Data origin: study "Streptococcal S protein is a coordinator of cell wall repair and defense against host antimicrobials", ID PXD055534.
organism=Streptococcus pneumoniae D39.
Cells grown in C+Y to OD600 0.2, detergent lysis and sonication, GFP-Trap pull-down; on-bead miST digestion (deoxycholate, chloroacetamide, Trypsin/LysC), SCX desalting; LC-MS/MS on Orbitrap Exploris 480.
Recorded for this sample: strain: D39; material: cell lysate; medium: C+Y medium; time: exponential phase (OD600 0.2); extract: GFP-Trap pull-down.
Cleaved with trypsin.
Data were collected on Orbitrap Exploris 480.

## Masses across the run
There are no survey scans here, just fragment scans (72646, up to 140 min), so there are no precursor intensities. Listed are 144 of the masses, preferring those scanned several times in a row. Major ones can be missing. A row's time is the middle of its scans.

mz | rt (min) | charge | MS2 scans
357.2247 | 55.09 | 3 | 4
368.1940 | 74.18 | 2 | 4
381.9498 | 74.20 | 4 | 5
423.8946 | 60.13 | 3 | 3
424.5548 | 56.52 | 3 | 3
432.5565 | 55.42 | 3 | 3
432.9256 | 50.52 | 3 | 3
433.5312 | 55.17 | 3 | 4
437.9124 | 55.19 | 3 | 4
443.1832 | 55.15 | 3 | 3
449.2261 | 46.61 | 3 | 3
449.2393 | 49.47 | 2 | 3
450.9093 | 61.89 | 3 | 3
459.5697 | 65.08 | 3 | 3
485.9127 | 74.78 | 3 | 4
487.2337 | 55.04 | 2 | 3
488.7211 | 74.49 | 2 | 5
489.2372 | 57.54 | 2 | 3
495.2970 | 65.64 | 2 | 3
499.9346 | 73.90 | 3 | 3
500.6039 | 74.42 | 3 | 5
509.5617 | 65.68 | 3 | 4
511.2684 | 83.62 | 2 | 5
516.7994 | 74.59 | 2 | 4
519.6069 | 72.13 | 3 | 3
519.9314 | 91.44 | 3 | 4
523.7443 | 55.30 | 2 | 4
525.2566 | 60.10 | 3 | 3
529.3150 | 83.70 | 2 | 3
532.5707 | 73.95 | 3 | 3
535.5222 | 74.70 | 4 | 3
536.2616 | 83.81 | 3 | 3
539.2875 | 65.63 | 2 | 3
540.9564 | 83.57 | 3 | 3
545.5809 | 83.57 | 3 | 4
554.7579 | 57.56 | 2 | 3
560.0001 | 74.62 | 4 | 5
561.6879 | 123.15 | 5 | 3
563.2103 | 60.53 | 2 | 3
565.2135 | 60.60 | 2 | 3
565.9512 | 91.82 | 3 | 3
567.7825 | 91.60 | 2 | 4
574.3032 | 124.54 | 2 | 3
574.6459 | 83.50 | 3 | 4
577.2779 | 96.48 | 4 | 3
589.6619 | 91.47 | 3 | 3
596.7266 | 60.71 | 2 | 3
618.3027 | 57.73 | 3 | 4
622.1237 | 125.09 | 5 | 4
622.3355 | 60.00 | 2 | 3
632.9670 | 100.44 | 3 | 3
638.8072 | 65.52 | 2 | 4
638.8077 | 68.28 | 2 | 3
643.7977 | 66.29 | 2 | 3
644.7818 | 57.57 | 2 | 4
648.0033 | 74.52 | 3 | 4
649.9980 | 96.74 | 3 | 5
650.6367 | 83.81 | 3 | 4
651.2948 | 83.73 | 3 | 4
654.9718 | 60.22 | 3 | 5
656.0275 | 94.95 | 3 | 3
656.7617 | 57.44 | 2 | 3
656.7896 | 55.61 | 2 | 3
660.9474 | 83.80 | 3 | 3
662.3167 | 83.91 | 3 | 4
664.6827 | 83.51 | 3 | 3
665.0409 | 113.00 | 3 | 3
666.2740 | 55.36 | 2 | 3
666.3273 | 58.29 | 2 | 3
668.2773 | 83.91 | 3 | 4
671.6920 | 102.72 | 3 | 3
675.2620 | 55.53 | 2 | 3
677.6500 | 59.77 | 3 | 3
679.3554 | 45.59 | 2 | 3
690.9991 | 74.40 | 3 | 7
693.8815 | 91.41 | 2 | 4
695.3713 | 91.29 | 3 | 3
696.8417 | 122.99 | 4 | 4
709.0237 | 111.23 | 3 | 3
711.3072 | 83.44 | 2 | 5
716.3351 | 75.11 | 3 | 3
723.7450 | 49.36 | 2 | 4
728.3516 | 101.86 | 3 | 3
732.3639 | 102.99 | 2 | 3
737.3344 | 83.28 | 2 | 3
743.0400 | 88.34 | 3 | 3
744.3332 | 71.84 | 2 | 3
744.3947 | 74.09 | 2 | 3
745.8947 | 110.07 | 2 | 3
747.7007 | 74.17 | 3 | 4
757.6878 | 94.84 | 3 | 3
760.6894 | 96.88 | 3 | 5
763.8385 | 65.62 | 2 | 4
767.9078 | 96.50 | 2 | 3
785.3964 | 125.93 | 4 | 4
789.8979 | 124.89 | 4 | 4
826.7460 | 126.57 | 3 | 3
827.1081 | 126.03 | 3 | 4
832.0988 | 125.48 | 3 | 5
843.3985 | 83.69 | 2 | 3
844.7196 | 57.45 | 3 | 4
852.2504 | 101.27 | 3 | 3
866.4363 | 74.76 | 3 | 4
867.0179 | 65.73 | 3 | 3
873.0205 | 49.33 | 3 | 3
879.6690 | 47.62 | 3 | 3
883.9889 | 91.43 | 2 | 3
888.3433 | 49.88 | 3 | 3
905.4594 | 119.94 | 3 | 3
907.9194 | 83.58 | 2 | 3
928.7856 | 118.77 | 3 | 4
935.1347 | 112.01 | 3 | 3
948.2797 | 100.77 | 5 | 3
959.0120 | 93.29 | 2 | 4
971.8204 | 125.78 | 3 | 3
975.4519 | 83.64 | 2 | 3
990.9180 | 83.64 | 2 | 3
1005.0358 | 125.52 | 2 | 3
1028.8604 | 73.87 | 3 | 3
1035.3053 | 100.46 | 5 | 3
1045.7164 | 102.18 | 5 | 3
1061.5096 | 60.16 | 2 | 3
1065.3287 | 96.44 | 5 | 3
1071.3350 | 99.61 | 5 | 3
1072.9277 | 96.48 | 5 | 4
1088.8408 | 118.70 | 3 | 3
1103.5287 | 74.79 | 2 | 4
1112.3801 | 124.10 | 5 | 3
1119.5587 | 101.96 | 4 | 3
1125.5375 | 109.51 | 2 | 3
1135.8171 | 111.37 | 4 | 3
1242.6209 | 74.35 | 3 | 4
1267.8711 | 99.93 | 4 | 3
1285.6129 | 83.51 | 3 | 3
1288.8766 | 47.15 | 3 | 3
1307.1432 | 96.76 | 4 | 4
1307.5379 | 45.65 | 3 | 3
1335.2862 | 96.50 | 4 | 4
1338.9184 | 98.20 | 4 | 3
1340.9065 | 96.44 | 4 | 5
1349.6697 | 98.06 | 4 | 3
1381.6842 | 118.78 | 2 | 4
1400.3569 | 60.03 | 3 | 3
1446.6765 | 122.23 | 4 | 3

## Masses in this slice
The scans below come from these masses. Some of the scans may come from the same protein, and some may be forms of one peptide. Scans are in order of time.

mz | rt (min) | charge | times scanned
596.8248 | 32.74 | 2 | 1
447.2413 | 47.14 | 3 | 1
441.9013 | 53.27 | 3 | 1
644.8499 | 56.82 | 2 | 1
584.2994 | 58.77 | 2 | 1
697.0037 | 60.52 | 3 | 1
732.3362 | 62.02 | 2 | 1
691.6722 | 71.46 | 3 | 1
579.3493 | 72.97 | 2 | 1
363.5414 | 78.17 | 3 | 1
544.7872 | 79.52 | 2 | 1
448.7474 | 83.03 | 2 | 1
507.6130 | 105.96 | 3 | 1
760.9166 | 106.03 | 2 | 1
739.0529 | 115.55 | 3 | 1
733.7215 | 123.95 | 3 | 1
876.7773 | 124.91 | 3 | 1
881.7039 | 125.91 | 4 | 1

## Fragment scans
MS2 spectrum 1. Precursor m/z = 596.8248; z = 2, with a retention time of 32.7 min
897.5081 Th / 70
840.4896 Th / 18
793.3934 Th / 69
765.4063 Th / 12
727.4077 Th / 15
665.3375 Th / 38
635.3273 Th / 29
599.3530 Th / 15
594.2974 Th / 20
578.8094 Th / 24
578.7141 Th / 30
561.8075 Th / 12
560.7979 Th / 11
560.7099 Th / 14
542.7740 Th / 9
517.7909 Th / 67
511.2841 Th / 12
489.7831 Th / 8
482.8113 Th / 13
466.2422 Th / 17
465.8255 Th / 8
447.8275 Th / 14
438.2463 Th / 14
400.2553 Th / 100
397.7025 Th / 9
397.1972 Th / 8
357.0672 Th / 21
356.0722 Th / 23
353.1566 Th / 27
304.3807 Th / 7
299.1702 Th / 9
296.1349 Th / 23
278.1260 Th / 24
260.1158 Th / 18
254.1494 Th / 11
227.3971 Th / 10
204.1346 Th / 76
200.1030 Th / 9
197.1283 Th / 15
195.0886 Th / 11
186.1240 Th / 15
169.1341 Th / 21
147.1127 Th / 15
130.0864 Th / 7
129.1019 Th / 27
Putative peptide: ASHGLQAQPVGK
Est. probability: 99%
Protein: Carbamoyl phosphate synthase large chain (carB, Q04K48)
Fragment annotation:
- 129.1019: y1-H2O
- 130.0864: y1-NH3
- 147.1127: y1
- 169.1341: int PV-CO
- 186.1240: y2-H2O
- 195.0886: int HG
- 197.1283: int PV
- 200.1030: int QA
- 204.1346: y2
- 254.1494: int PVG
- 278.1260: b3-H2O
- 296.1349: b3
- 299.1702: int GLQ
- 353.1566: b4
- 397.1972: b8++
- 400.2553: y4
- 438.2463: a5
- 466.2422: b5
- 511.2841: y5-NH3
- 517.7909: y10++
- 594.2974: b6
- 599.3530: y6
- 665.3375: b7
- 727.4077: y7
- 793.3934: b8
- 840.4896: y8
- 897.5081: y9

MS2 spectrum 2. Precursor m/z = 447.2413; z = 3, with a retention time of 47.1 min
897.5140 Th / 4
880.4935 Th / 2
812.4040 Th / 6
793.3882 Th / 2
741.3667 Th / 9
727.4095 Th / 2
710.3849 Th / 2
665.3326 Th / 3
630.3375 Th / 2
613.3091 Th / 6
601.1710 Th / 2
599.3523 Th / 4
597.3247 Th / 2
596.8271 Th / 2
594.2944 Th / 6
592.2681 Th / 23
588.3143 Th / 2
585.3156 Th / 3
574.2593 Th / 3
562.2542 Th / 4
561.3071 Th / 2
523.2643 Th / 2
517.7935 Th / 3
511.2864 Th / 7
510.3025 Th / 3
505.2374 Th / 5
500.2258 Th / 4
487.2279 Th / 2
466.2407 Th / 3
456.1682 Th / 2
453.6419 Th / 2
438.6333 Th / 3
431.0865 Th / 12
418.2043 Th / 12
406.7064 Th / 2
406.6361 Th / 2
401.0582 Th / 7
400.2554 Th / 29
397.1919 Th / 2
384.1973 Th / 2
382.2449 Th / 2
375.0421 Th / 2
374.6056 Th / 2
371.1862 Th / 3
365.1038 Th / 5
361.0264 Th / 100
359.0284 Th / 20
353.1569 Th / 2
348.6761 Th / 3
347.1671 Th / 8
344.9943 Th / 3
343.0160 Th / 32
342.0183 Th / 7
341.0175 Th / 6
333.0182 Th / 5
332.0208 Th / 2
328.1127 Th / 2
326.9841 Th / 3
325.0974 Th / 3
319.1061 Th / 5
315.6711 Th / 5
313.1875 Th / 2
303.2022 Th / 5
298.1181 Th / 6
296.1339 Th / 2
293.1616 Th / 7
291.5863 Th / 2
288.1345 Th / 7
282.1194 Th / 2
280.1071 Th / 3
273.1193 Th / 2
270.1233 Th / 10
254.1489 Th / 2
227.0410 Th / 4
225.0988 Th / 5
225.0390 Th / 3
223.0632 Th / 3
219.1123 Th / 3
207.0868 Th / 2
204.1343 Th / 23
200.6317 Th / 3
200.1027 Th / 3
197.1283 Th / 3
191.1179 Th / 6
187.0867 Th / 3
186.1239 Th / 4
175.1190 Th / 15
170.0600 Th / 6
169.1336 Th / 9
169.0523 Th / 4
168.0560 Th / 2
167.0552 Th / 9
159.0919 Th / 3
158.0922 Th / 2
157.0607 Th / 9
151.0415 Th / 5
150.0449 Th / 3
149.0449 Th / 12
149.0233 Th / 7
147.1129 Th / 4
Against scan 1, this peptide measures about 147.07 Da heavier. Shared peaks include that scan's y1, y2, y4, y6, y7, y9 and y10++. Shifted by that mass: scan 1's b4 to 500.2258 (b5 here), b5 to 613.3091 (b6 here), b6 to 741.3667 (b7 here), b7 to 812.4040 (b8 here).
Putative peptide: FASHGLQAQPVGK
Est. probability: 99%
Protein: Carbamoyl phosphate synthase large chain (carB, Q04K48)
Fragment annotation:
- 147.1129: y1
- 186.1239: y2-H2O
- 191.1179: a2
- 200.6317: y4++
- 204.1343: y2
- 219.1123: b2
- 254.1489: int PVG
- 282.1194: int SHG
- 288.1345: b3-H2O
- 296.1339: int ASH
- 303.2022: y3
- 313.1875: int LQA
- 353.1569: int ASHG
- 371.1862: b7++
- 382.2449: y4-H2O
- 400.2554: y4
- 406.7064: b8++
- 500.2258: b5
- 511.2864: y5-NH3
- 517.7935: y10++
- 561.3071: y11++
- 585.3156: a6
- 588.3143: y12-NH3++
- 596.8271: y12++
- 597.3247: y12++ isotope
- 599.3523: y6
- 613.3091: b6
- 710.3849: y7-NH3
- 727.4095: y7
- 741.3667: b7
- 812.4040: b8
- 880.4935: y9-NH3
- 897.5140: y9

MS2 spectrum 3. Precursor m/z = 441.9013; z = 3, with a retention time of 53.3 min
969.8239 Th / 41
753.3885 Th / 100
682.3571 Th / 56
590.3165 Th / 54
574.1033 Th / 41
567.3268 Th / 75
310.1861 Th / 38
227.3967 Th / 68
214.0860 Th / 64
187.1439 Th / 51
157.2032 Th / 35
Putative peptide: VQETIADYTKR
Est. probability: 90%
Protein: Carbamoyl phosphate synthase large chain (carB, Q04K48)
Fragment annotation:
- 567.3268: y4
- 682.3571: y5
- 753.3885: y6

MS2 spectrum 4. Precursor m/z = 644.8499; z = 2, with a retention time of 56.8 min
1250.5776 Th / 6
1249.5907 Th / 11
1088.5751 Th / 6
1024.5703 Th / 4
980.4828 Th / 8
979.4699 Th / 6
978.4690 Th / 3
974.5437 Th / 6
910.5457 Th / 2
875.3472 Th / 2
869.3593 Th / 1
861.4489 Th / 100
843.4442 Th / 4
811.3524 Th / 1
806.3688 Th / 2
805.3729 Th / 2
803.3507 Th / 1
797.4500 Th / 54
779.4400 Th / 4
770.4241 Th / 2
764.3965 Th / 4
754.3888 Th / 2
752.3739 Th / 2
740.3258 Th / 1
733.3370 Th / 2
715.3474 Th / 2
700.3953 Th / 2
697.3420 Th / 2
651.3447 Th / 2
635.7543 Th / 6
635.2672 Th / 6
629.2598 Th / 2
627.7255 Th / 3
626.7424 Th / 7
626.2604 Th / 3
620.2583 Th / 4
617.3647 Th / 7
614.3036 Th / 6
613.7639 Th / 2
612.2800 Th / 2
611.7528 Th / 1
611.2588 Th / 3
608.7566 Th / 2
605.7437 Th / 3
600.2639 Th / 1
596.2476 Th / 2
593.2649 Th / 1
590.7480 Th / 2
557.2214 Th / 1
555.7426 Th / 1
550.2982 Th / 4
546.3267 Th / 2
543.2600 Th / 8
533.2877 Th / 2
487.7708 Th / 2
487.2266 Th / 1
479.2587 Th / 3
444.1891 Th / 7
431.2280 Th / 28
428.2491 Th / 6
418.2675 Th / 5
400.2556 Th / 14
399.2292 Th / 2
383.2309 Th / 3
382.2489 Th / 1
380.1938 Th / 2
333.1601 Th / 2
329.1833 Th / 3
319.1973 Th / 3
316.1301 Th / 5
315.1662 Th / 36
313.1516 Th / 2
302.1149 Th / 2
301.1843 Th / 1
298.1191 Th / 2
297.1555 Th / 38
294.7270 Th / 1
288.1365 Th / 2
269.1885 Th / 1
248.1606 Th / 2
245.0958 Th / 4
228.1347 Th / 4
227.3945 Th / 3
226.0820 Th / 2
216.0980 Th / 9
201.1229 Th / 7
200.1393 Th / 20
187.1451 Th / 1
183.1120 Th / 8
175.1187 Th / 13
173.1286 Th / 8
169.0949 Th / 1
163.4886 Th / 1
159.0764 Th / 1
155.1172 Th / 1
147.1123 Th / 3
Putative peptide: VTNIPM[Oxidation]AQVATK
Est. probability: 99%
Protein: Carbamoyl phosphate synthase large chain (carB, Q04K48)
Fragment annotation:
- 147.1123: y1
- 173.1286: a2
- 183.1120: b2-H2O
- 200.1393: int NI-CO
- 201.1229: b2
- 216.0980: int TN
- 228.1347: int NI
- 245.0958: int PM[Oxidation]
- 248.1606: y2
- 297.1555: b3-H2O
- 301.1843: y3-H2O
- 315.1662: b3
- 316.1301: int PM[Oxidation]A
- 319.1973: y3
- 329.1833: int TNI
- 399.2292: y8-CH4SO++
- 400.2556: y4-H2O
- 418.2675: y4
- 428.2491: b4
- 431.2280: y8++
- 444.1891: int PM[Oxidation]AQ
- 479.2587: y9-NH3++
- 487.7708: y9++
- 543.2600: int PM[Oxidation]AQV
- 546.3267: y5
- 617.3647: y6
- 700.3953: y7-CH4SO
- 764.3965: y7
- 797.4500: y8-CH4SO
- 843.4442: y8-H2O
- 861.4489: y8
- 1088.5751: y10

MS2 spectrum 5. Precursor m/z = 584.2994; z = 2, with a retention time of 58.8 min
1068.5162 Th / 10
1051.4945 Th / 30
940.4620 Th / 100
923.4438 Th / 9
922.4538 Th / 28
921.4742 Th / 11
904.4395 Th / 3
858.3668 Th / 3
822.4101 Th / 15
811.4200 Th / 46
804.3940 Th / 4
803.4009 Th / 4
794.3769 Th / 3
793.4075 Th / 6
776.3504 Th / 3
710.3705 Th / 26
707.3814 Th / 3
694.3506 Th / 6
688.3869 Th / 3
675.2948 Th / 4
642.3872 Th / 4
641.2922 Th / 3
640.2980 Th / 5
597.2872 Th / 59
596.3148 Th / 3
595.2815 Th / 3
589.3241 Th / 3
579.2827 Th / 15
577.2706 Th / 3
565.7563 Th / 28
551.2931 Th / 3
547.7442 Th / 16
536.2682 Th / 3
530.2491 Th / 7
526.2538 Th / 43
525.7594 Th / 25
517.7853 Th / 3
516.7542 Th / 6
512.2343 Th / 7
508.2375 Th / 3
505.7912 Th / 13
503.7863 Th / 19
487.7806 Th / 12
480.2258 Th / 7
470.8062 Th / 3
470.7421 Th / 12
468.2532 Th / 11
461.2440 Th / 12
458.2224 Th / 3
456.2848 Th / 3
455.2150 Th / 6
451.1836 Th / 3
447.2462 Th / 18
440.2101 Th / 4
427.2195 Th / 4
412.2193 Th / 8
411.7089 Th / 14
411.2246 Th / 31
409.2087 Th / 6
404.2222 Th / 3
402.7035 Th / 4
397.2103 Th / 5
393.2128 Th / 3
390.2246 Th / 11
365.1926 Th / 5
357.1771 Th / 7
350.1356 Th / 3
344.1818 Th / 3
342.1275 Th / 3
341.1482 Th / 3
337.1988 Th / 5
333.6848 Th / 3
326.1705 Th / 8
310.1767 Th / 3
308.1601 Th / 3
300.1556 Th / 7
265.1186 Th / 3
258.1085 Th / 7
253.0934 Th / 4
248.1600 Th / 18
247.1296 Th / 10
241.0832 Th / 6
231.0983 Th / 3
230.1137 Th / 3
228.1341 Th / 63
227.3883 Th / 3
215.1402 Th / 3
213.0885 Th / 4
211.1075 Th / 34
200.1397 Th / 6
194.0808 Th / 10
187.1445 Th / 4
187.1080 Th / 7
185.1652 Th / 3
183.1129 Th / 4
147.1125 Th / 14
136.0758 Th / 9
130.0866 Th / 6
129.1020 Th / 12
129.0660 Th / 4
Against scan 3, this peptide measures about 156.10 Da lighter. Moved by the same mass: scan 3's y4 to 411.2246 (y3 here), y5 to 526.2538 (y4 here), y6 to 597.2872 (y5 here).
Putative peptide: VQETIADYTK
Est. probability: 99%
Protein: Carbamoyl phosphate synthase large chain (carB, Q04K48)
Fragment annotation:
- 129.1020: y1-H2O
- 130.0866: y1-NH3
- 136.0758: Y immonium
- 147.1125: y1
- 187.1445: int TI-CO
- 200.1397: a2
- 211.1075: b2-NH3
- 213.0885: int ET-H2O
- 215.1402: int TI
- 228.1341: b2
- 230.1137: int QE-CO
- 231.0983: int ET
- 248.1600: y2
- 258.1085: int QE
- 265.1186: int YT
- 300.1556: int IAD
- 326.1705: int ETI-H2O
- 344.1818: int ETI
- 350.1356: int ADY
- 357.1771: b3
- 393.2128: y3-H2O
- 397.2103: y7-H2O++
- 411.2246: y3
- 440.2101: b4-H2O
- 451.1836: int ADYT
- 458.2224: b4
- 508.2375: y4-H2O
- 525.7594: y9-H2O++
- 526.2538: y4
- 579.2827: y5-H2O
- 597.2872: y5
- 710.3705: y6
- 793.4075: y7-H2O
- 811.4200: y7
- 922.4538: y8-H2O
- 923.4438: y8-NH3
- 940.4620: y8
- 1051.4945: y9-NH3
- 1068.5162: y9

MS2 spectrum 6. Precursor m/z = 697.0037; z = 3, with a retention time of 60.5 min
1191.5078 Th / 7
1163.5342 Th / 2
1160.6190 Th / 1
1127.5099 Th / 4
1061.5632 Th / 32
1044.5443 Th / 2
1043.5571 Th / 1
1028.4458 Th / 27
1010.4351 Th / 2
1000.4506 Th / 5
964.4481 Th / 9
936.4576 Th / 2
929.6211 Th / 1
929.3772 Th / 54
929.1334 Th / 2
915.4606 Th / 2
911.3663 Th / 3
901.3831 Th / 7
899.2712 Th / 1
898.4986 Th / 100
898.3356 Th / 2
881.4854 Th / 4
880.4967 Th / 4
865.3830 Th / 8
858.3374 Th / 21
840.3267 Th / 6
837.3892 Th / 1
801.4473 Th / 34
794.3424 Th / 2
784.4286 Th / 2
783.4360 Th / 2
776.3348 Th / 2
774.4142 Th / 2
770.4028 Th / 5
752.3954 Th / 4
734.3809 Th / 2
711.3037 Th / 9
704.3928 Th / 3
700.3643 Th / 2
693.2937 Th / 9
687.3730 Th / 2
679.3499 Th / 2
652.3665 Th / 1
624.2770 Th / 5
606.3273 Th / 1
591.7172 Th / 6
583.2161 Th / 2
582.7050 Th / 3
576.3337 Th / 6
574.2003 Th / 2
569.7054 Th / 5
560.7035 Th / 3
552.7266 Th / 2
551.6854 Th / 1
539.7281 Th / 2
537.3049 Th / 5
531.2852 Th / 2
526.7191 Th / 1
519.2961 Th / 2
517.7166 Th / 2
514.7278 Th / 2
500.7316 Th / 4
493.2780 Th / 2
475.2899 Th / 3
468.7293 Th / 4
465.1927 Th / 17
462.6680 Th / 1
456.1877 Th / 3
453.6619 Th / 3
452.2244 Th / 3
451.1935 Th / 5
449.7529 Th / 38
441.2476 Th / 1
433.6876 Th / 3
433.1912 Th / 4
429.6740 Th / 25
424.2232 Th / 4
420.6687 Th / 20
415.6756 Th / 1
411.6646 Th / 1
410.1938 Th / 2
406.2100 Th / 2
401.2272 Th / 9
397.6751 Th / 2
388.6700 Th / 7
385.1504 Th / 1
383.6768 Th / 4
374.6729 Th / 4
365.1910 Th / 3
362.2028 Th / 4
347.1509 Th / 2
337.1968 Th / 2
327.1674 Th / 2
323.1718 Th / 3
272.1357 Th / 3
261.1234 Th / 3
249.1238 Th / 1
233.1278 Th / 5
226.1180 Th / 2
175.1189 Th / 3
Putative peptide: AGVHSGDSM[Oxidation]AVYPPQTLSQK
Est. probability: 99%
Protein: Carbamoyl phosphate synthase large chain (carB, Q04K48)
Fragment annotation:
- 226.1180: int PQ
- 233.1278: int YP-CO
- 261.1234: int YP
- 323.1718: int PPQ
- 327.1674: int PQT
- 337.1968: a4
- 347.1509: b8-H2O++
- 362.2028: y3
- 365.1910: b4
- 401.2272: y7++
- 420.6687: b9-H2O++
- 429.6740: b9++
- 449.7529: y8++
- 452.2244: b5
- 456.1877: b10-H2O++
- 465.1927: b10++
- 475.2899: y4
- 514.7278: b11++
- 531.2852: y9++
- 537.3049: int PPQTL
- 576.3337: y5
- 624.2770: b7
- 687.3730: y6-NH3
- 693.2937: b8-H2O
- 704.3928: y6
- 711.3037: b8
- 783.4360: y7-H2O
- 794.3424: b9-CH4SO
- 801.4473: y7
- 840.3267: b9-H2O
- 858.3374: b9
- 865.3830: b10-CH4SO
- 898.4986: y8
- 901.3831: a10
- 911.3663: b10-H2O
- 929.3772: b10
- 964.4481: b11-CH4SO
- 1000.4506: a11
- 1010.4351: b11-H2O
- 1028.4458: b11
- 1043.5571: y9-H2O
- 1044.5443: y9-NH3
- 1061.5632: y9
- 1127.5099: b12-CH4SO
- 1191.5078: b12

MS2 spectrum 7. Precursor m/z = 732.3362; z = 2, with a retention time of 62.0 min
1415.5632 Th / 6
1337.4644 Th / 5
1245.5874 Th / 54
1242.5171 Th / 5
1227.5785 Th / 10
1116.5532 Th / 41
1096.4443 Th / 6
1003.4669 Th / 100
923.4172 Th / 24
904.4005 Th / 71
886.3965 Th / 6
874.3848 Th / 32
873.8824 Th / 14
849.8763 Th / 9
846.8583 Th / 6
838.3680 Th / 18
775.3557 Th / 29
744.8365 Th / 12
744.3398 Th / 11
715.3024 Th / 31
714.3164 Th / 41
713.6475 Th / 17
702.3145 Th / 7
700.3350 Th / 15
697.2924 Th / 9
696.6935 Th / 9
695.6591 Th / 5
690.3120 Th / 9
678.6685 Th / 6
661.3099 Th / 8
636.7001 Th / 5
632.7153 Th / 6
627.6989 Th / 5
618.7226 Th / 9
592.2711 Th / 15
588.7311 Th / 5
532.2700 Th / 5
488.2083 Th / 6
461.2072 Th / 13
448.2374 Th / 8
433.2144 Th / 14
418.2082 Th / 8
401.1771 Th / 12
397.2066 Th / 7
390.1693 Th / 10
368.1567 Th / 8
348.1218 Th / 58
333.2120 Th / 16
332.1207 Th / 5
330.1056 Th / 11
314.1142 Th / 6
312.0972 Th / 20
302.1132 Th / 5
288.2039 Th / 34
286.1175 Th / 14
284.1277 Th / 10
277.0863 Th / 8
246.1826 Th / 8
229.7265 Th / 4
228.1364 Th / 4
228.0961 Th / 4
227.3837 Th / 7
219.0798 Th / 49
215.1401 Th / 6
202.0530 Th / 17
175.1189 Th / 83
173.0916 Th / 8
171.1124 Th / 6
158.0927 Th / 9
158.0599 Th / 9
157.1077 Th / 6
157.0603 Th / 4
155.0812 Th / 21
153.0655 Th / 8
Putative peptide: AM[Oxidation]EIVENEEDLR
Est. probability: 99%
Protein: Carbamoyl phosphate synthase large chain (carB, Q04K48)
Fragment annotation:
- 155.0812: b2-CH4SO
- 157.1077: y1-H2O
- 158.0927: y1-NH3
- 175.1189: y1
- 219.0798: b2
- 277.0863: int M[Oxidation]E
- 288.2039: y2
- 348.1218: b3
- 390.1693: int M[Oxidation]EI
- 397.2066: b4-CH4SO
- 433.2144: a4
- 461.2072: b4
- 532.2700: y4
- 661.3099: y5
- 700.3350: precursor-CH4SO++
- 775.3557: y6
- 886.3965: y7-H2O
- 904.4005: y7
- 1003.4669: y8
- 1116.5532: y9
- 1227.5785: y10-H2O
- 1245.5874: y10

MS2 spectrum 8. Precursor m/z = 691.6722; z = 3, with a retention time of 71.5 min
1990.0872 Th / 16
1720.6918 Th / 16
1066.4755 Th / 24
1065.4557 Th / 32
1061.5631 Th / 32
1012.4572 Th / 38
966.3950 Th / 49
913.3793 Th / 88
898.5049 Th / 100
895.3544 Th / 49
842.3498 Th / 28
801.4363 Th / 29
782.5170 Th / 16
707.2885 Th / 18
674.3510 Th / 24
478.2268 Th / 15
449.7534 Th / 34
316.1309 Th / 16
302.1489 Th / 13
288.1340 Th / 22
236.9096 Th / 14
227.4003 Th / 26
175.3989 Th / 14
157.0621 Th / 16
Against scan 6, the neutral mass is about 15.99 Da lighter. The peaks in common include that scan's y7, y8, y8++ and y9. Shifted by that mass: scan 6's b9 to 842.3498, b10 to 913.3793, b11 to 1012.4572.
Putative peptide: AGVHSGDSMAVYPPQTLSQK
Est. probability: 90%
Protein: Carbamoyl phosphate synthase large chain (carB, Q04K48)
Fragment annotation:
- 449.7534: y8++
- 801.4363: y7
- 842.3498: b9
- 898.5049: y8
- 913.3793: b10
- 1012.4572: b11
- 1061.5631: y9

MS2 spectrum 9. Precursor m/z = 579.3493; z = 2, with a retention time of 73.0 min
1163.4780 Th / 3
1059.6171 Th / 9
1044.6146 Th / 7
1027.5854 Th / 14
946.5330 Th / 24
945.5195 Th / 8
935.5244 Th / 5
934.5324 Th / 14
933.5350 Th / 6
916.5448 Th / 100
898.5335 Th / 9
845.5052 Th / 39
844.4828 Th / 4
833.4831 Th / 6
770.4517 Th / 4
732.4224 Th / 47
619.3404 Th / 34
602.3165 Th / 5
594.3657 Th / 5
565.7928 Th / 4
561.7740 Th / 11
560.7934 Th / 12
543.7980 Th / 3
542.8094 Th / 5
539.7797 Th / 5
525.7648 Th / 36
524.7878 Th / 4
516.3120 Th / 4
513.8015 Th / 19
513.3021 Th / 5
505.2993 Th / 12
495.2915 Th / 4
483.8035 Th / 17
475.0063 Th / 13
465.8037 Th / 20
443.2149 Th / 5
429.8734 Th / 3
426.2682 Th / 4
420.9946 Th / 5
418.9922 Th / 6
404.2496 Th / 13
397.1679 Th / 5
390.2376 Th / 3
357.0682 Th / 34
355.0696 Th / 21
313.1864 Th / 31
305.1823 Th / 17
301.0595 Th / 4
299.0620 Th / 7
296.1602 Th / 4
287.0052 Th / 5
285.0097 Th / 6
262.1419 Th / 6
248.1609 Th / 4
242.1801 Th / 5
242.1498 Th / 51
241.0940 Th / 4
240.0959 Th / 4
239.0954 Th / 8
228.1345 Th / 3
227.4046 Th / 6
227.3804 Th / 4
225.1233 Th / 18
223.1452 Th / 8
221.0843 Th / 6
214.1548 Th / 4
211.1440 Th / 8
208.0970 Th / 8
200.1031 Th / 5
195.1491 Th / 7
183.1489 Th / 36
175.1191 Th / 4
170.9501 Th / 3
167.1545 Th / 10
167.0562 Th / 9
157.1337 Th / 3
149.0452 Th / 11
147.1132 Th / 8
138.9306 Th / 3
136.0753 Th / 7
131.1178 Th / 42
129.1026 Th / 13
Putative peptide: IQAIINTVGTK
Est. probability: 99%
Protein: Carbamoyl phosphate synthase large chain (carB, Q04K48)
Fragment annotation:
- 129.1026: y1-H2O
- 147.1132: y1
- 200.1031: int QA
- 214.1548: a2
- 225.1233: b2-NH3
- 228.1345: int IN
- 242.1498: b2
- 248.1609: y2
- 296.1602: b3-NH3
- 305.1823: y3
- 313.1864: b3
- 404.2496: y4
- 426.2682: b4
- 505.2993: y5
- 513.8015: y10-H2O++
- 602.3165: y6-NH3
- 619.3404: y6
- 732.4224: y7
- 845.5052: y8
- 898.5335: y9-H2O
- 916.5448: y9
- 1027.5854: y10-NH3
- 1044.6146: y10

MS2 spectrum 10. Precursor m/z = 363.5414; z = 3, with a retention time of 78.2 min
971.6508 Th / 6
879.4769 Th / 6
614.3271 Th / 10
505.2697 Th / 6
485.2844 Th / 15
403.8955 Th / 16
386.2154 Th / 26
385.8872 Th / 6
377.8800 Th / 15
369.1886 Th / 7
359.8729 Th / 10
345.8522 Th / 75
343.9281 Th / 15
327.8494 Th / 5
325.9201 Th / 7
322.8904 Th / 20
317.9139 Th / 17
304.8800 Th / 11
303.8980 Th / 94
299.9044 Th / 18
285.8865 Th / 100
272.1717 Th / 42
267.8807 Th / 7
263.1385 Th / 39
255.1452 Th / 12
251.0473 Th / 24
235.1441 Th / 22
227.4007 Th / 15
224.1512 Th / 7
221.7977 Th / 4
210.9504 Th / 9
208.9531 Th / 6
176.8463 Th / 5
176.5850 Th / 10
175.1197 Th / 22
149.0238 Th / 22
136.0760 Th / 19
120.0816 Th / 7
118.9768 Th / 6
Putative peptide: VYVIEVNPR
Est. probability: 99%
Protein: Carbamoyl phosphate synthase large chain (carB, Q04K48)
Fragment annotation:
- 136.0760: Y immonium
- 175.1197: y1
- 235.1441: a2
- 255.1452: y2-NH3
- 263.1385: b2
- 272.1717: y2
- 369.1886: y3-NH3
- 386.2154: y3
- 485.2844: y4
- 505.2697: int YVIE
- 614.3271: y5

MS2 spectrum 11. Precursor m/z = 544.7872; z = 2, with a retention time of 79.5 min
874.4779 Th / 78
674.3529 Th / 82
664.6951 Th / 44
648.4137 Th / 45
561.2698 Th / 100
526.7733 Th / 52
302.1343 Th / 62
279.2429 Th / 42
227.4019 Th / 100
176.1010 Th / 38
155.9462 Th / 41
Putative peptide: VDSLLGPEMK
Est. probability: 90%
Protein: Carbamoyl phosphate synthase large chain (carB, Q04K48)
Fragment annotation:
- 302.1343: b3
- 561.2698: y5
- 674.3529: y6
- 874.4779: y8

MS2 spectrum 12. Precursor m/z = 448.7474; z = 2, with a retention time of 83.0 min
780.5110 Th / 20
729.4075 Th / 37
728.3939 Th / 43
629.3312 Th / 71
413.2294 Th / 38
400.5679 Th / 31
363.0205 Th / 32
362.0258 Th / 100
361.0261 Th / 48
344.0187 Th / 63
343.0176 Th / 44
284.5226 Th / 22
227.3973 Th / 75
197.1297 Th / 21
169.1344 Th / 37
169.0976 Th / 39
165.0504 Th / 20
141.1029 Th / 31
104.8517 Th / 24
Putative peptide: APVFSFTK
Est. probability: 90%
Protein: Carbamoyl phosphate synthase large chain (carB, Q04K48)
Fragment annotation:
- 141.1029: a2
- 169.0976: b2
- 413.2294: y7++
- 629.3312: y5
- 728.3939: y6

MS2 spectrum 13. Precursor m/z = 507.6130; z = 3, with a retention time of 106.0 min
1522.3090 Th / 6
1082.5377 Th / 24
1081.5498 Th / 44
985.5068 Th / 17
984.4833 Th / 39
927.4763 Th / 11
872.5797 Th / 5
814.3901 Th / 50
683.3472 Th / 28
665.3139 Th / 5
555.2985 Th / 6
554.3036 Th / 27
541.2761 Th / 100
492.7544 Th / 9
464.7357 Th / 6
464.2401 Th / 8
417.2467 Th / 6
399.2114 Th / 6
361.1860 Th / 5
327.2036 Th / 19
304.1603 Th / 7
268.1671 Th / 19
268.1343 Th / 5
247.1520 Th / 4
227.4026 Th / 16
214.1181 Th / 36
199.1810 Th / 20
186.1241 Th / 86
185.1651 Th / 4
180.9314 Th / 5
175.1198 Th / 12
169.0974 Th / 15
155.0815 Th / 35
Putative peptide: NVLIPGIMEHIER
Est. probability: 99%
Protein: Carbamoyl phosphate synthase large chain (carB, Q04K48)
Fragment annotation:
- 155.0815: int PG
- 175.1198: y1
- 186.1241: a2
- 214.1181: b2
- 268.1671: int IPG
- 304.1603: y2
- 327.2036: b3
- 417.2467: y3
- 464.2401: y7++
- 492.7544: y8++
- 541.2761: y9++
- 554.3036: y4
- 683.3472: y5
- 814.3901: y6
- 927.4763: y7
- 984.4833: y8
- 1081.5498: y9

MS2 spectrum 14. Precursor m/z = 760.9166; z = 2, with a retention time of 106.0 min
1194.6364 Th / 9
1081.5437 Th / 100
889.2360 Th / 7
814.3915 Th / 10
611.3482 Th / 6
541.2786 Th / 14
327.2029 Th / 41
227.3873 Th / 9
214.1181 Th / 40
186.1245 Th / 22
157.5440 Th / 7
The same neutral mass as scan 13, at another charge and at about the same time. The peaks in common include that scan's b2, b3, y6, y9 and y9++.
Putative peptide: NVLIPGIMEHIER
Est. probability: 90%
Protein: Carbamoyl phosphate synthase large chain (carB, Q04K48)
Fragment annotation:
- 186.1245: a2
- 214.1181: b2
- 327.2029: b3
- 541.2786: y9++
- 814.3915: y6
- 1081.5437: y9
- 1194.6364: y10

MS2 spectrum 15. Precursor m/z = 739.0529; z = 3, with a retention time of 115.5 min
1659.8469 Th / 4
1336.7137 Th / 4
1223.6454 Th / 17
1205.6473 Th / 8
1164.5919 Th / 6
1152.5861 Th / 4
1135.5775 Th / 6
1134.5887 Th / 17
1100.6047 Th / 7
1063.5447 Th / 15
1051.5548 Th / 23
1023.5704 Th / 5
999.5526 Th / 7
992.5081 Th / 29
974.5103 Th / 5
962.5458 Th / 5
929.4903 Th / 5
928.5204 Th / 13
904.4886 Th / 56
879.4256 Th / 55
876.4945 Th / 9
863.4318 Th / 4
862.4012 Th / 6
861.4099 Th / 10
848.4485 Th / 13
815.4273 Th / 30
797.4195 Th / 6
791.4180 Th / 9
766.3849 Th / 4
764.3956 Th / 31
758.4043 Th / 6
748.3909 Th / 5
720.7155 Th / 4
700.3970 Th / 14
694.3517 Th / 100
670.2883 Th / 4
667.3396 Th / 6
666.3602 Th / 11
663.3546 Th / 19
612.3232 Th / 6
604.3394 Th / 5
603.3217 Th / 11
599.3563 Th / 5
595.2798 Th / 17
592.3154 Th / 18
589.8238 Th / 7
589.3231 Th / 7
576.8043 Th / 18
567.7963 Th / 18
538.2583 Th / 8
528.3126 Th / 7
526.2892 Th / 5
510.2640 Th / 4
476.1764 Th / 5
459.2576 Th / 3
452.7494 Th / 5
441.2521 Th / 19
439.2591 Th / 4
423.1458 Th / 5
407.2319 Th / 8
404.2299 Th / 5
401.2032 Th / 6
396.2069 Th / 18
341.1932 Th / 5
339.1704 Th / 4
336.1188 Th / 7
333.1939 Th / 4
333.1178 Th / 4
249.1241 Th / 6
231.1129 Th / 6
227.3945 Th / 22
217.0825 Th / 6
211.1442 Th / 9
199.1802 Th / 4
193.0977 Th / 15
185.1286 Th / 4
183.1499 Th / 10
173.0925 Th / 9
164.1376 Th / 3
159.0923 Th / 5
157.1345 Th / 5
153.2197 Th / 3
Putative peptide: SAIEHGVPLFTALDTANAM[Oxidation]LK
Est. probability: 99%
Protein: Carbamoyl phosphate synthase large chain (carB, Q04K48)
Fragment annotation:
- 157.1345: int AI-CO
- 173.0925: int TA
- 183.1499: int PL-CO
- 185.1286: int AI
- 211.1442: int PL
- 217.0825: int DT
- 231.1129: int FT-H2O
- 249.1241: int FT
- 396.2069: b8++
- 401.2032: b4
- 407.2319: y3
- 452.7494: b9++
- 459.2576: int PLFT
- 510.2640: a5
- 526.2892: b10++
- 528.3126: y5-CH4SO
- 538.2583: b5
- 567.7963: b11-H2O++
- 576.8043: b11++
- 592.3154: y5
- 595.2798: b6
- 603.3217: b12-H2O++
- 612.3232: b12++
- 663.3546: y6
- 666.3602: a7
- 694.3517: b7
- 700.3970: y7-CH4SO
- 764.3956: y7
- 791.4180: b8
- 815.4273: y8-CH4SO
- 861.4099: y8-H2O
- 862.4012: y8-NH3
- 876.4945: a9
- 879.4256: y8
- 904.4886: b9
- 974.5103: y9-H2O
- 992.5081: y9
- 999.5526: y10-CH4SO
- 1051.5548: b10
- 1063.5447: y10
- 1134.5887: b11-H2O
- 1152.5861: b11
- 1164.5919: y11
- 1205.6473: b12-H2O
- 1223.6454: b12
- 1336.7137: b13

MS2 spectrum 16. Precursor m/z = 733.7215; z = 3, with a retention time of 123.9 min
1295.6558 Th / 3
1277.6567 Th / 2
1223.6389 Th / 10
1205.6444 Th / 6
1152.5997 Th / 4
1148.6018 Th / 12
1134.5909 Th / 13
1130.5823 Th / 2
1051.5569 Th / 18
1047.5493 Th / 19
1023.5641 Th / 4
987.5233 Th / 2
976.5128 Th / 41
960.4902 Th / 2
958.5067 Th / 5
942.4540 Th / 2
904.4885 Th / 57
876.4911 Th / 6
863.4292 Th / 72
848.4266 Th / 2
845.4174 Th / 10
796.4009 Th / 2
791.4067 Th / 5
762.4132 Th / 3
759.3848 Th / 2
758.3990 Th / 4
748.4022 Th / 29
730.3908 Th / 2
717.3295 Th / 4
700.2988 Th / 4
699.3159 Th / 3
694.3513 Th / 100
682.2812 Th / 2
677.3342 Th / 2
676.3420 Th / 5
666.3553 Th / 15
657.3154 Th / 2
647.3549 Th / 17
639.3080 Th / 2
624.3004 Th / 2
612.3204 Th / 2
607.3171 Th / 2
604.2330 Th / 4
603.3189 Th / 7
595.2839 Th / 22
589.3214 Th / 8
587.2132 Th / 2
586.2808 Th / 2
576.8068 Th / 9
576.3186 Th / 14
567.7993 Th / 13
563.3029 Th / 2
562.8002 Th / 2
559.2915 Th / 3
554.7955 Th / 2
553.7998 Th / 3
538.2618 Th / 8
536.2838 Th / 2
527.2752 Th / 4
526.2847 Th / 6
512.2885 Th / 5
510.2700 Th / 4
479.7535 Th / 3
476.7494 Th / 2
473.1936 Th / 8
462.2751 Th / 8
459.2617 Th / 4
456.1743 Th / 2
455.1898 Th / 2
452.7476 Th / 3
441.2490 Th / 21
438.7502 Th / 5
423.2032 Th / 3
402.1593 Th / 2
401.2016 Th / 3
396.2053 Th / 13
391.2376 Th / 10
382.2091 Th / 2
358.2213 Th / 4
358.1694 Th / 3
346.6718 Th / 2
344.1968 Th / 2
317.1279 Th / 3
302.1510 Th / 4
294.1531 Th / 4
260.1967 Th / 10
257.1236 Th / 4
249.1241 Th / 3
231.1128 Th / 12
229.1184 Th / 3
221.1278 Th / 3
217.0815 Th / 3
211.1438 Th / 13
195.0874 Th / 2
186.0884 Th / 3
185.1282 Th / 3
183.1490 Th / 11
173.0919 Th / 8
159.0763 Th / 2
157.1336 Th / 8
Relative to scan 15, the neutral mass is about 15.99 Da lighter. The peaks in common include that scan's b9, b9++, b10, b10++, b11, b11++, b12 and b12++. Moved by the same mass: scan 15's y3 to 391.2376, y5 to 576.3186, y6 to 647.3549, y7 to 748.4022, y8 to 863.4292.
Putative peptide: SAIEHGVPLFTALDTANAMLK
Est. probability: 99%
Protein: Carbamoyl phosphate synthase large chain (carB, Q04K48)
Fragment annotation:
- 157.1336: int AI-CO
- 159.0763: b2
- 173.0919: int TA
- 183.1490: int PL-CO
- 185.1282: int AI
- 186.0884: int AN
- 195.0874: int HG
- 211.1438: int PL
- 217.0815: int DT
- 221.1278: int FT-CO
- 229.1184: int LD
- 231.1128: int FT-H2O
- 249.1241: int FT
- 257.1236: int ANA
- 260.1967: y2
- 317.1279: int NAM
- 358.1694: int TANA
- 391.2376: y3
- 396.2053: b8++
- 401.2016: b4
- 402.1593: int DTAN
- 452.7476: b9++
- 459.2617: int PLFT
- 462.2751: y4
- 479.7535: y9-H2O++
- 510.2700: a5
- 526.2847: b10++
- 538.2618: b5
- 559.2915: y5-NH3
- 567.7993: b11-H2O++
- 576.3186: y5
- 576.8068: b11++
- 595.2839: b6
- 603.3189: b12-H2O++
- 612.3204: b12++
- 647.3549: y6
- 666.3553: a7
- 676.3420: b7-H2O
- 694.3513: b7
- 730.3908: y7-H2O
- 748.4022: y7
- 791.4067: b8
- 845.4174: y8-H2O
- 863.4292: y8
- 876.4911: a9
- 904.4885: b9
- 958.5067: y9-H2O
- 976.5128: y9
- 1023.5641: a10
- 1047.5493: y10
- 1051.5569: b10
- 1130.5823: y11-H2O
- 1134.5909: b11-H2O
- 1148.6018: y11
- 1152.5997: b11
- 1223.6389: b12
- 1277.6567: y12-H2O
- 1295.6558: y12

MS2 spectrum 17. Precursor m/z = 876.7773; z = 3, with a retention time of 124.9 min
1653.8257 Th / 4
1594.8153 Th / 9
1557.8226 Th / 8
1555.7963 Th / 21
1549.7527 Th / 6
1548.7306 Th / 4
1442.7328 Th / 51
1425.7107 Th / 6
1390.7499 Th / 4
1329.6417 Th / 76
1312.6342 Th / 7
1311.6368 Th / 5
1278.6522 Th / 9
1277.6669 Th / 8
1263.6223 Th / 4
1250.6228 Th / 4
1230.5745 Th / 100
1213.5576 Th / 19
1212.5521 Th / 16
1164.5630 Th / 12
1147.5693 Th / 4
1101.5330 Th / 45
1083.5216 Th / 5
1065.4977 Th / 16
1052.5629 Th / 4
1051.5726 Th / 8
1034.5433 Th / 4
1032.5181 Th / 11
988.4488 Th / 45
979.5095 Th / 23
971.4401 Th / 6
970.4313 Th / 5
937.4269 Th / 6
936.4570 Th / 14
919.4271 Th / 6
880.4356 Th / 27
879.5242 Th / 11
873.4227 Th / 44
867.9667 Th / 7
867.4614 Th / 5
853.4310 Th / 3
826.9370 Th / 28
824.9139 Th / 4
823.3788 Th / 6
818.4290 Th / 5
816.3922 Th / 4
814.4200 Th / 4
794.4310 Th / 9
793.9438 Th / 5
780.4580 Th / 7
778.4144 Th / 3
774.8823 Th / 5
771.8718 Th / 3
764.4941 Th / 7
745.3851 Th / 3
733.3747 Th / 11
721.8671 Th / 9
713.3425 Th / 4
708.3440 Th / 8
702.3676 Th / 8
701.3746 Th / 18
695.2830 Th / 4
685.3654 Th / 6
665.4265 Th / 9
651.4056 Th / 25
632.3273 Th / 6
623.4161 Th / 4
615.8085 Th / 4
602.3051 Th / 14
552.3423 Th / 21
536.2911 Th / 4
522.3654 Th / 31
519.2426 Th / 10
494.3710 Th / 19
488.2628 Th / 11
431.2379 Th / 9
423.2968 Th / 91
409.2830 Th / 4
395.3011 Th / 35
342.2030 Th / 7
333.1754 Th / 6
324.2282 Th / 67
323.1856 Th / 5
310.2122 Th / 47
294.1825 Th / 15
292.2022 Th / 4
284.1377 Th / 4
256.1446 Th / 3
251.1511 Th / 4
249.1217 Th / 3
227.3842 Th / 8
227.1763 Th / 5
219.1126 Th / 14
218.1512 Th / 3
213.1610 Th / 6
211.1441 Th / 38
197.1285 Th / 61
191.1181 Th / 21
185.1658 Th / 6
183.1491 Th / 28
Putative peptide: AFEASYLHLPTFGNVVFTIADDAK selected as M+2
Est. probability: 80%
Could also be: AFEASYLHLPTFGN[Deamidated]VVFTIADDAK selected as M+1 [10%]
Protein: Carbamoyl phosphate synthase large chain (carB, Q04K48)
Fragment annotation (first sequence):
- 191.1181: a2
- 218.1512: y2
- 219.1126: b2
- 333.1754: y3
- 519.2426: y5
- 615.8085: b11++
- 632.3273: y6
- 733.3747: y7
- 774.8823: b14++
- 880.4356: y8
- 919.4271: b8
- 979.5095: y9
- 1032.5181: b9
- 1147.5693: b21++
- 1548.7306: b14
- 1594.8153: y15

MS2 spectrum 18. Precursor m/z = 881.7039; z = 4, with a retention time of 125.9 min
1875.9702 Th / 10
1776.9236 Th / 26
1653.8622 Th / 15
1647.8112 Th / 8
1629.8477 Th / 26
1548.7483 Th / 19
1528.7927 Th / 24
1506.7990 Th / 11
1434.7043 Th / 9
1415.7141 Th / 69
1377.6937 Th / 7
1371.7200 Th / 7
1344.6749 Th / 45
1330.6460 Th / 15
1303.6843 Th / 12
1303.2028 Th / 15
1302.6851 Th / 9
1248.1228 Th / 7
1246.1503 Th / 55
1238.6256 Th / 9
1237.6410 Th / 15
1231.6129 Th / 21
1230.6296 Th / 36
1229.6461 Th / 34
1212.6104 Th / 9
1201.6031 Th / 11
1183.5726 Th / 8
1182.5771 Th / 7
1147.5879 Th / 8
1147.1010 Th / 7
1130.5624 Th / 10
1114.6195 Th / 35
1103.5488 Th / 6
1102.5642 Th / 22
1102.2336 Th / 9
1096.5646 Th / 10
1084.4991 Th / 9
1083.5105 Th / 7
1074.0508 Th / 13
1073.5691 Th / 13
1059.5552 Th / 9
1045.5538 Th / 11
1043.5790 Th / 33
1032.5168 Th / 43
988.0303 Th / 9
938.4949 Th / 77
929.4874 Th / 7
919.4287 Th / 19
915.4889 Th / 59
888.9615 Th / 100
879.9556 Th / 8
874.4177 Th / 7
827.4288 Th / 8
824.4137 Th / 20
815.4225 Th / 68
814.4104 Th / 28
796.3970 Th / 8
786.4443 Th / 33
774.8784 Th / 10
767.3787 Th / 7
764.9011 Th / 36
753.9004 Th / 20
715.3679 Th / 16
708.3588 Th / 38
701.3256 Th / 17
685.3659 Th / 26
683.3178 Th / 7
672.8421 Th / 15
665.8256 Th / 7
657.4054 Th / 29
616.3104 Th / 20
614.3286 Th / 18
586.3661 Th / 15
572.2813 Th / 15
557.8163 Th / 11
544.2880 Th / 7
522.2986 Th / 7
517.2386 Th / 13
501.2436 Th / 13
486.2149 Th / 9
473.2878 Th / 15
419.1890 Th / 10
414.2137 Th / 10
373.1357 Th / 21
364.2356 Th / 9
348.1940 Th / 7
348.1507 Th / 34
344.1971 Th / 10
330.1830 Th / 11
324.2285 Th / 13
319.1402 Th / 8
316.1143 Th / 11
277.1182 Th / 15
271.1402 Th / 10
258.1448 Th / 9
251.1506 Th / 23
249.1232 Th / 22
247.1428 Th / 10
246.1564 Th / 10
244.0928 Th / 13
Putative peptide: AFEASYLHLPTFGNVVFTIADDAKEEALNLAR selected as M+1
Est. probability: 99%
Protein: Carbamoyl phosphate synthase large chain (carB, Q04K48)
Fragment annotation:
- 246.1564: y2
- 247.1428: int VF
- 249.1232: int TF
- 251.1506: int LH
- 258.1448: int KE
- 271.1402: int GNV
- 277.1182: int FE
- 319.1402: int FGN
- 330.1830: int VFT-H2O
- 348.1507: b3
- 348.1940: int VFT
- 364.2356: int LHL
- 373.1357: int ADDA
- 414.2137: int YLH
- 419.1890: b4
- 473.2878: y4
- 501.2436: int SYLH
- 517.2386: int PTFGN
- 522.2986: y9++
- 557.8163: y10++
- 586.3661: y5
- 616.3104: int PTFGNV
- 657.4054: y6
- 672.8421: y12++
- 708.3588: y13++
- 764.9011: y14++
- 774.8784: b14++
- 786.4443: y7
- 815.4225: y15++
- 824.4137: b15++
- 879.9556: y16-H2O++
- 888.9615: y16++
- 915.4889: y8
- 919.4287: b8
- 929.4874: y17-H2O++
- 938.4949: y17++
- 988.0303: y18++
- 1032.5168: b9
- 1043.5790: y9
- 1045.5538: b19-H2O++
- 1073.5691: y20++
- 1102.2336: y30+++
- 1102.5642: y30+++ isotope
- 1114.6195: y10
- 1147.1010: y21++
- 1147.5879: b21++
- 1212.6104: b11-H2O
- 1229.6461: y11
- 1230.6296: b11
- 1231.6129: b23-H2O++
- 1237.6410: y23-NH3++
- 1246.1503: y23++
- 1302.6851: y24++
- 1344.6749: y12
- 1377.6937: b12
- 1415.7141: y13
- 1434.7043: b13
- 1528.7927: y14
- 1548.7483: b14
- 1629.8477: y15
- 1647.8112: b15
- 1776.9236: y16
- 1875.9702: y17

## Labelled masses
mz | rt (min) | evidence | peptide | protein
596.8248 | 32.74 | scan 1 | ASHGLQAQPVGK | carB
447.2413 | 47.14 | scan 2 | FASHGLQAQPVGK | carB
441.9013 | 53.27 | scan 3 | VQETIADYTKR | carB
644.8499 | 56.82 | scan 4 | VTNIPM[Oxidation]AQVATK | carB
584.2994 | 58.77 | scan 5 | VQETIADYTK | carB
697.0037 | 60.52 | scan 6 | AGVHSGDSM[Oxidation]AVYPPQTLSQK | carB
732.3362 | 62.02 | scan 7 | AM[Oxidation]EIVENEEDLR | carB
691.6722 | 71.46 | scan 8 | AGVHSGDSMAVYPPQTLSQK | carB
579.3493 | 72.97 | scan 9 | IQAIINTVGTK | carB
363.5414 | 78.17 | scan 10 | VYVIEVNPR | carB
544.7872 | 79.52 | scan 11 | VDSLLGPEMK | carB
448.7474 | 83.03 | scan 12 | APVFSFTK | carB
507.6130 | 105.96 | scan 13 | NVLIPGIMEHIER | carB
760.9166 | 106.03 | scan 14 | NVLIPGIMEHIER | carB
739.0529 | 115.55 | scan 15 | SAIEHGVPLFTALDTANAM[Oxidation]LK | carB
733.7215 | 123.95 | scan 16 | SAIEHGVPLFTALDTANAMLK | carB
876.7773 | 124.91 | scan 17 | AFEASYLHLPTFGNVVFTIADDAK selected as M+2 (uncertain) | carB
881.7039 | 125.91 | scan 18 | AFEASYLHLPTFGNVVFTIADDAKEEALNLAR selected as M+1 | carB

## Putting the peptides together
- Scans 1, 2, 3, 4, 5, 6, 7, 8, 9, 10, 11, 12, 13, 14, 15, 16, 17 and 18: 15 peptides of Carbamoyl phosphate synthase large chain (carB, Q04K48). These scans cover residues 716-727, 763-806, 828-836, 847-858, 885-892, 896-905, 924-955, 974-986, 1003-1013 and 1026-1046 of its 1058 residues.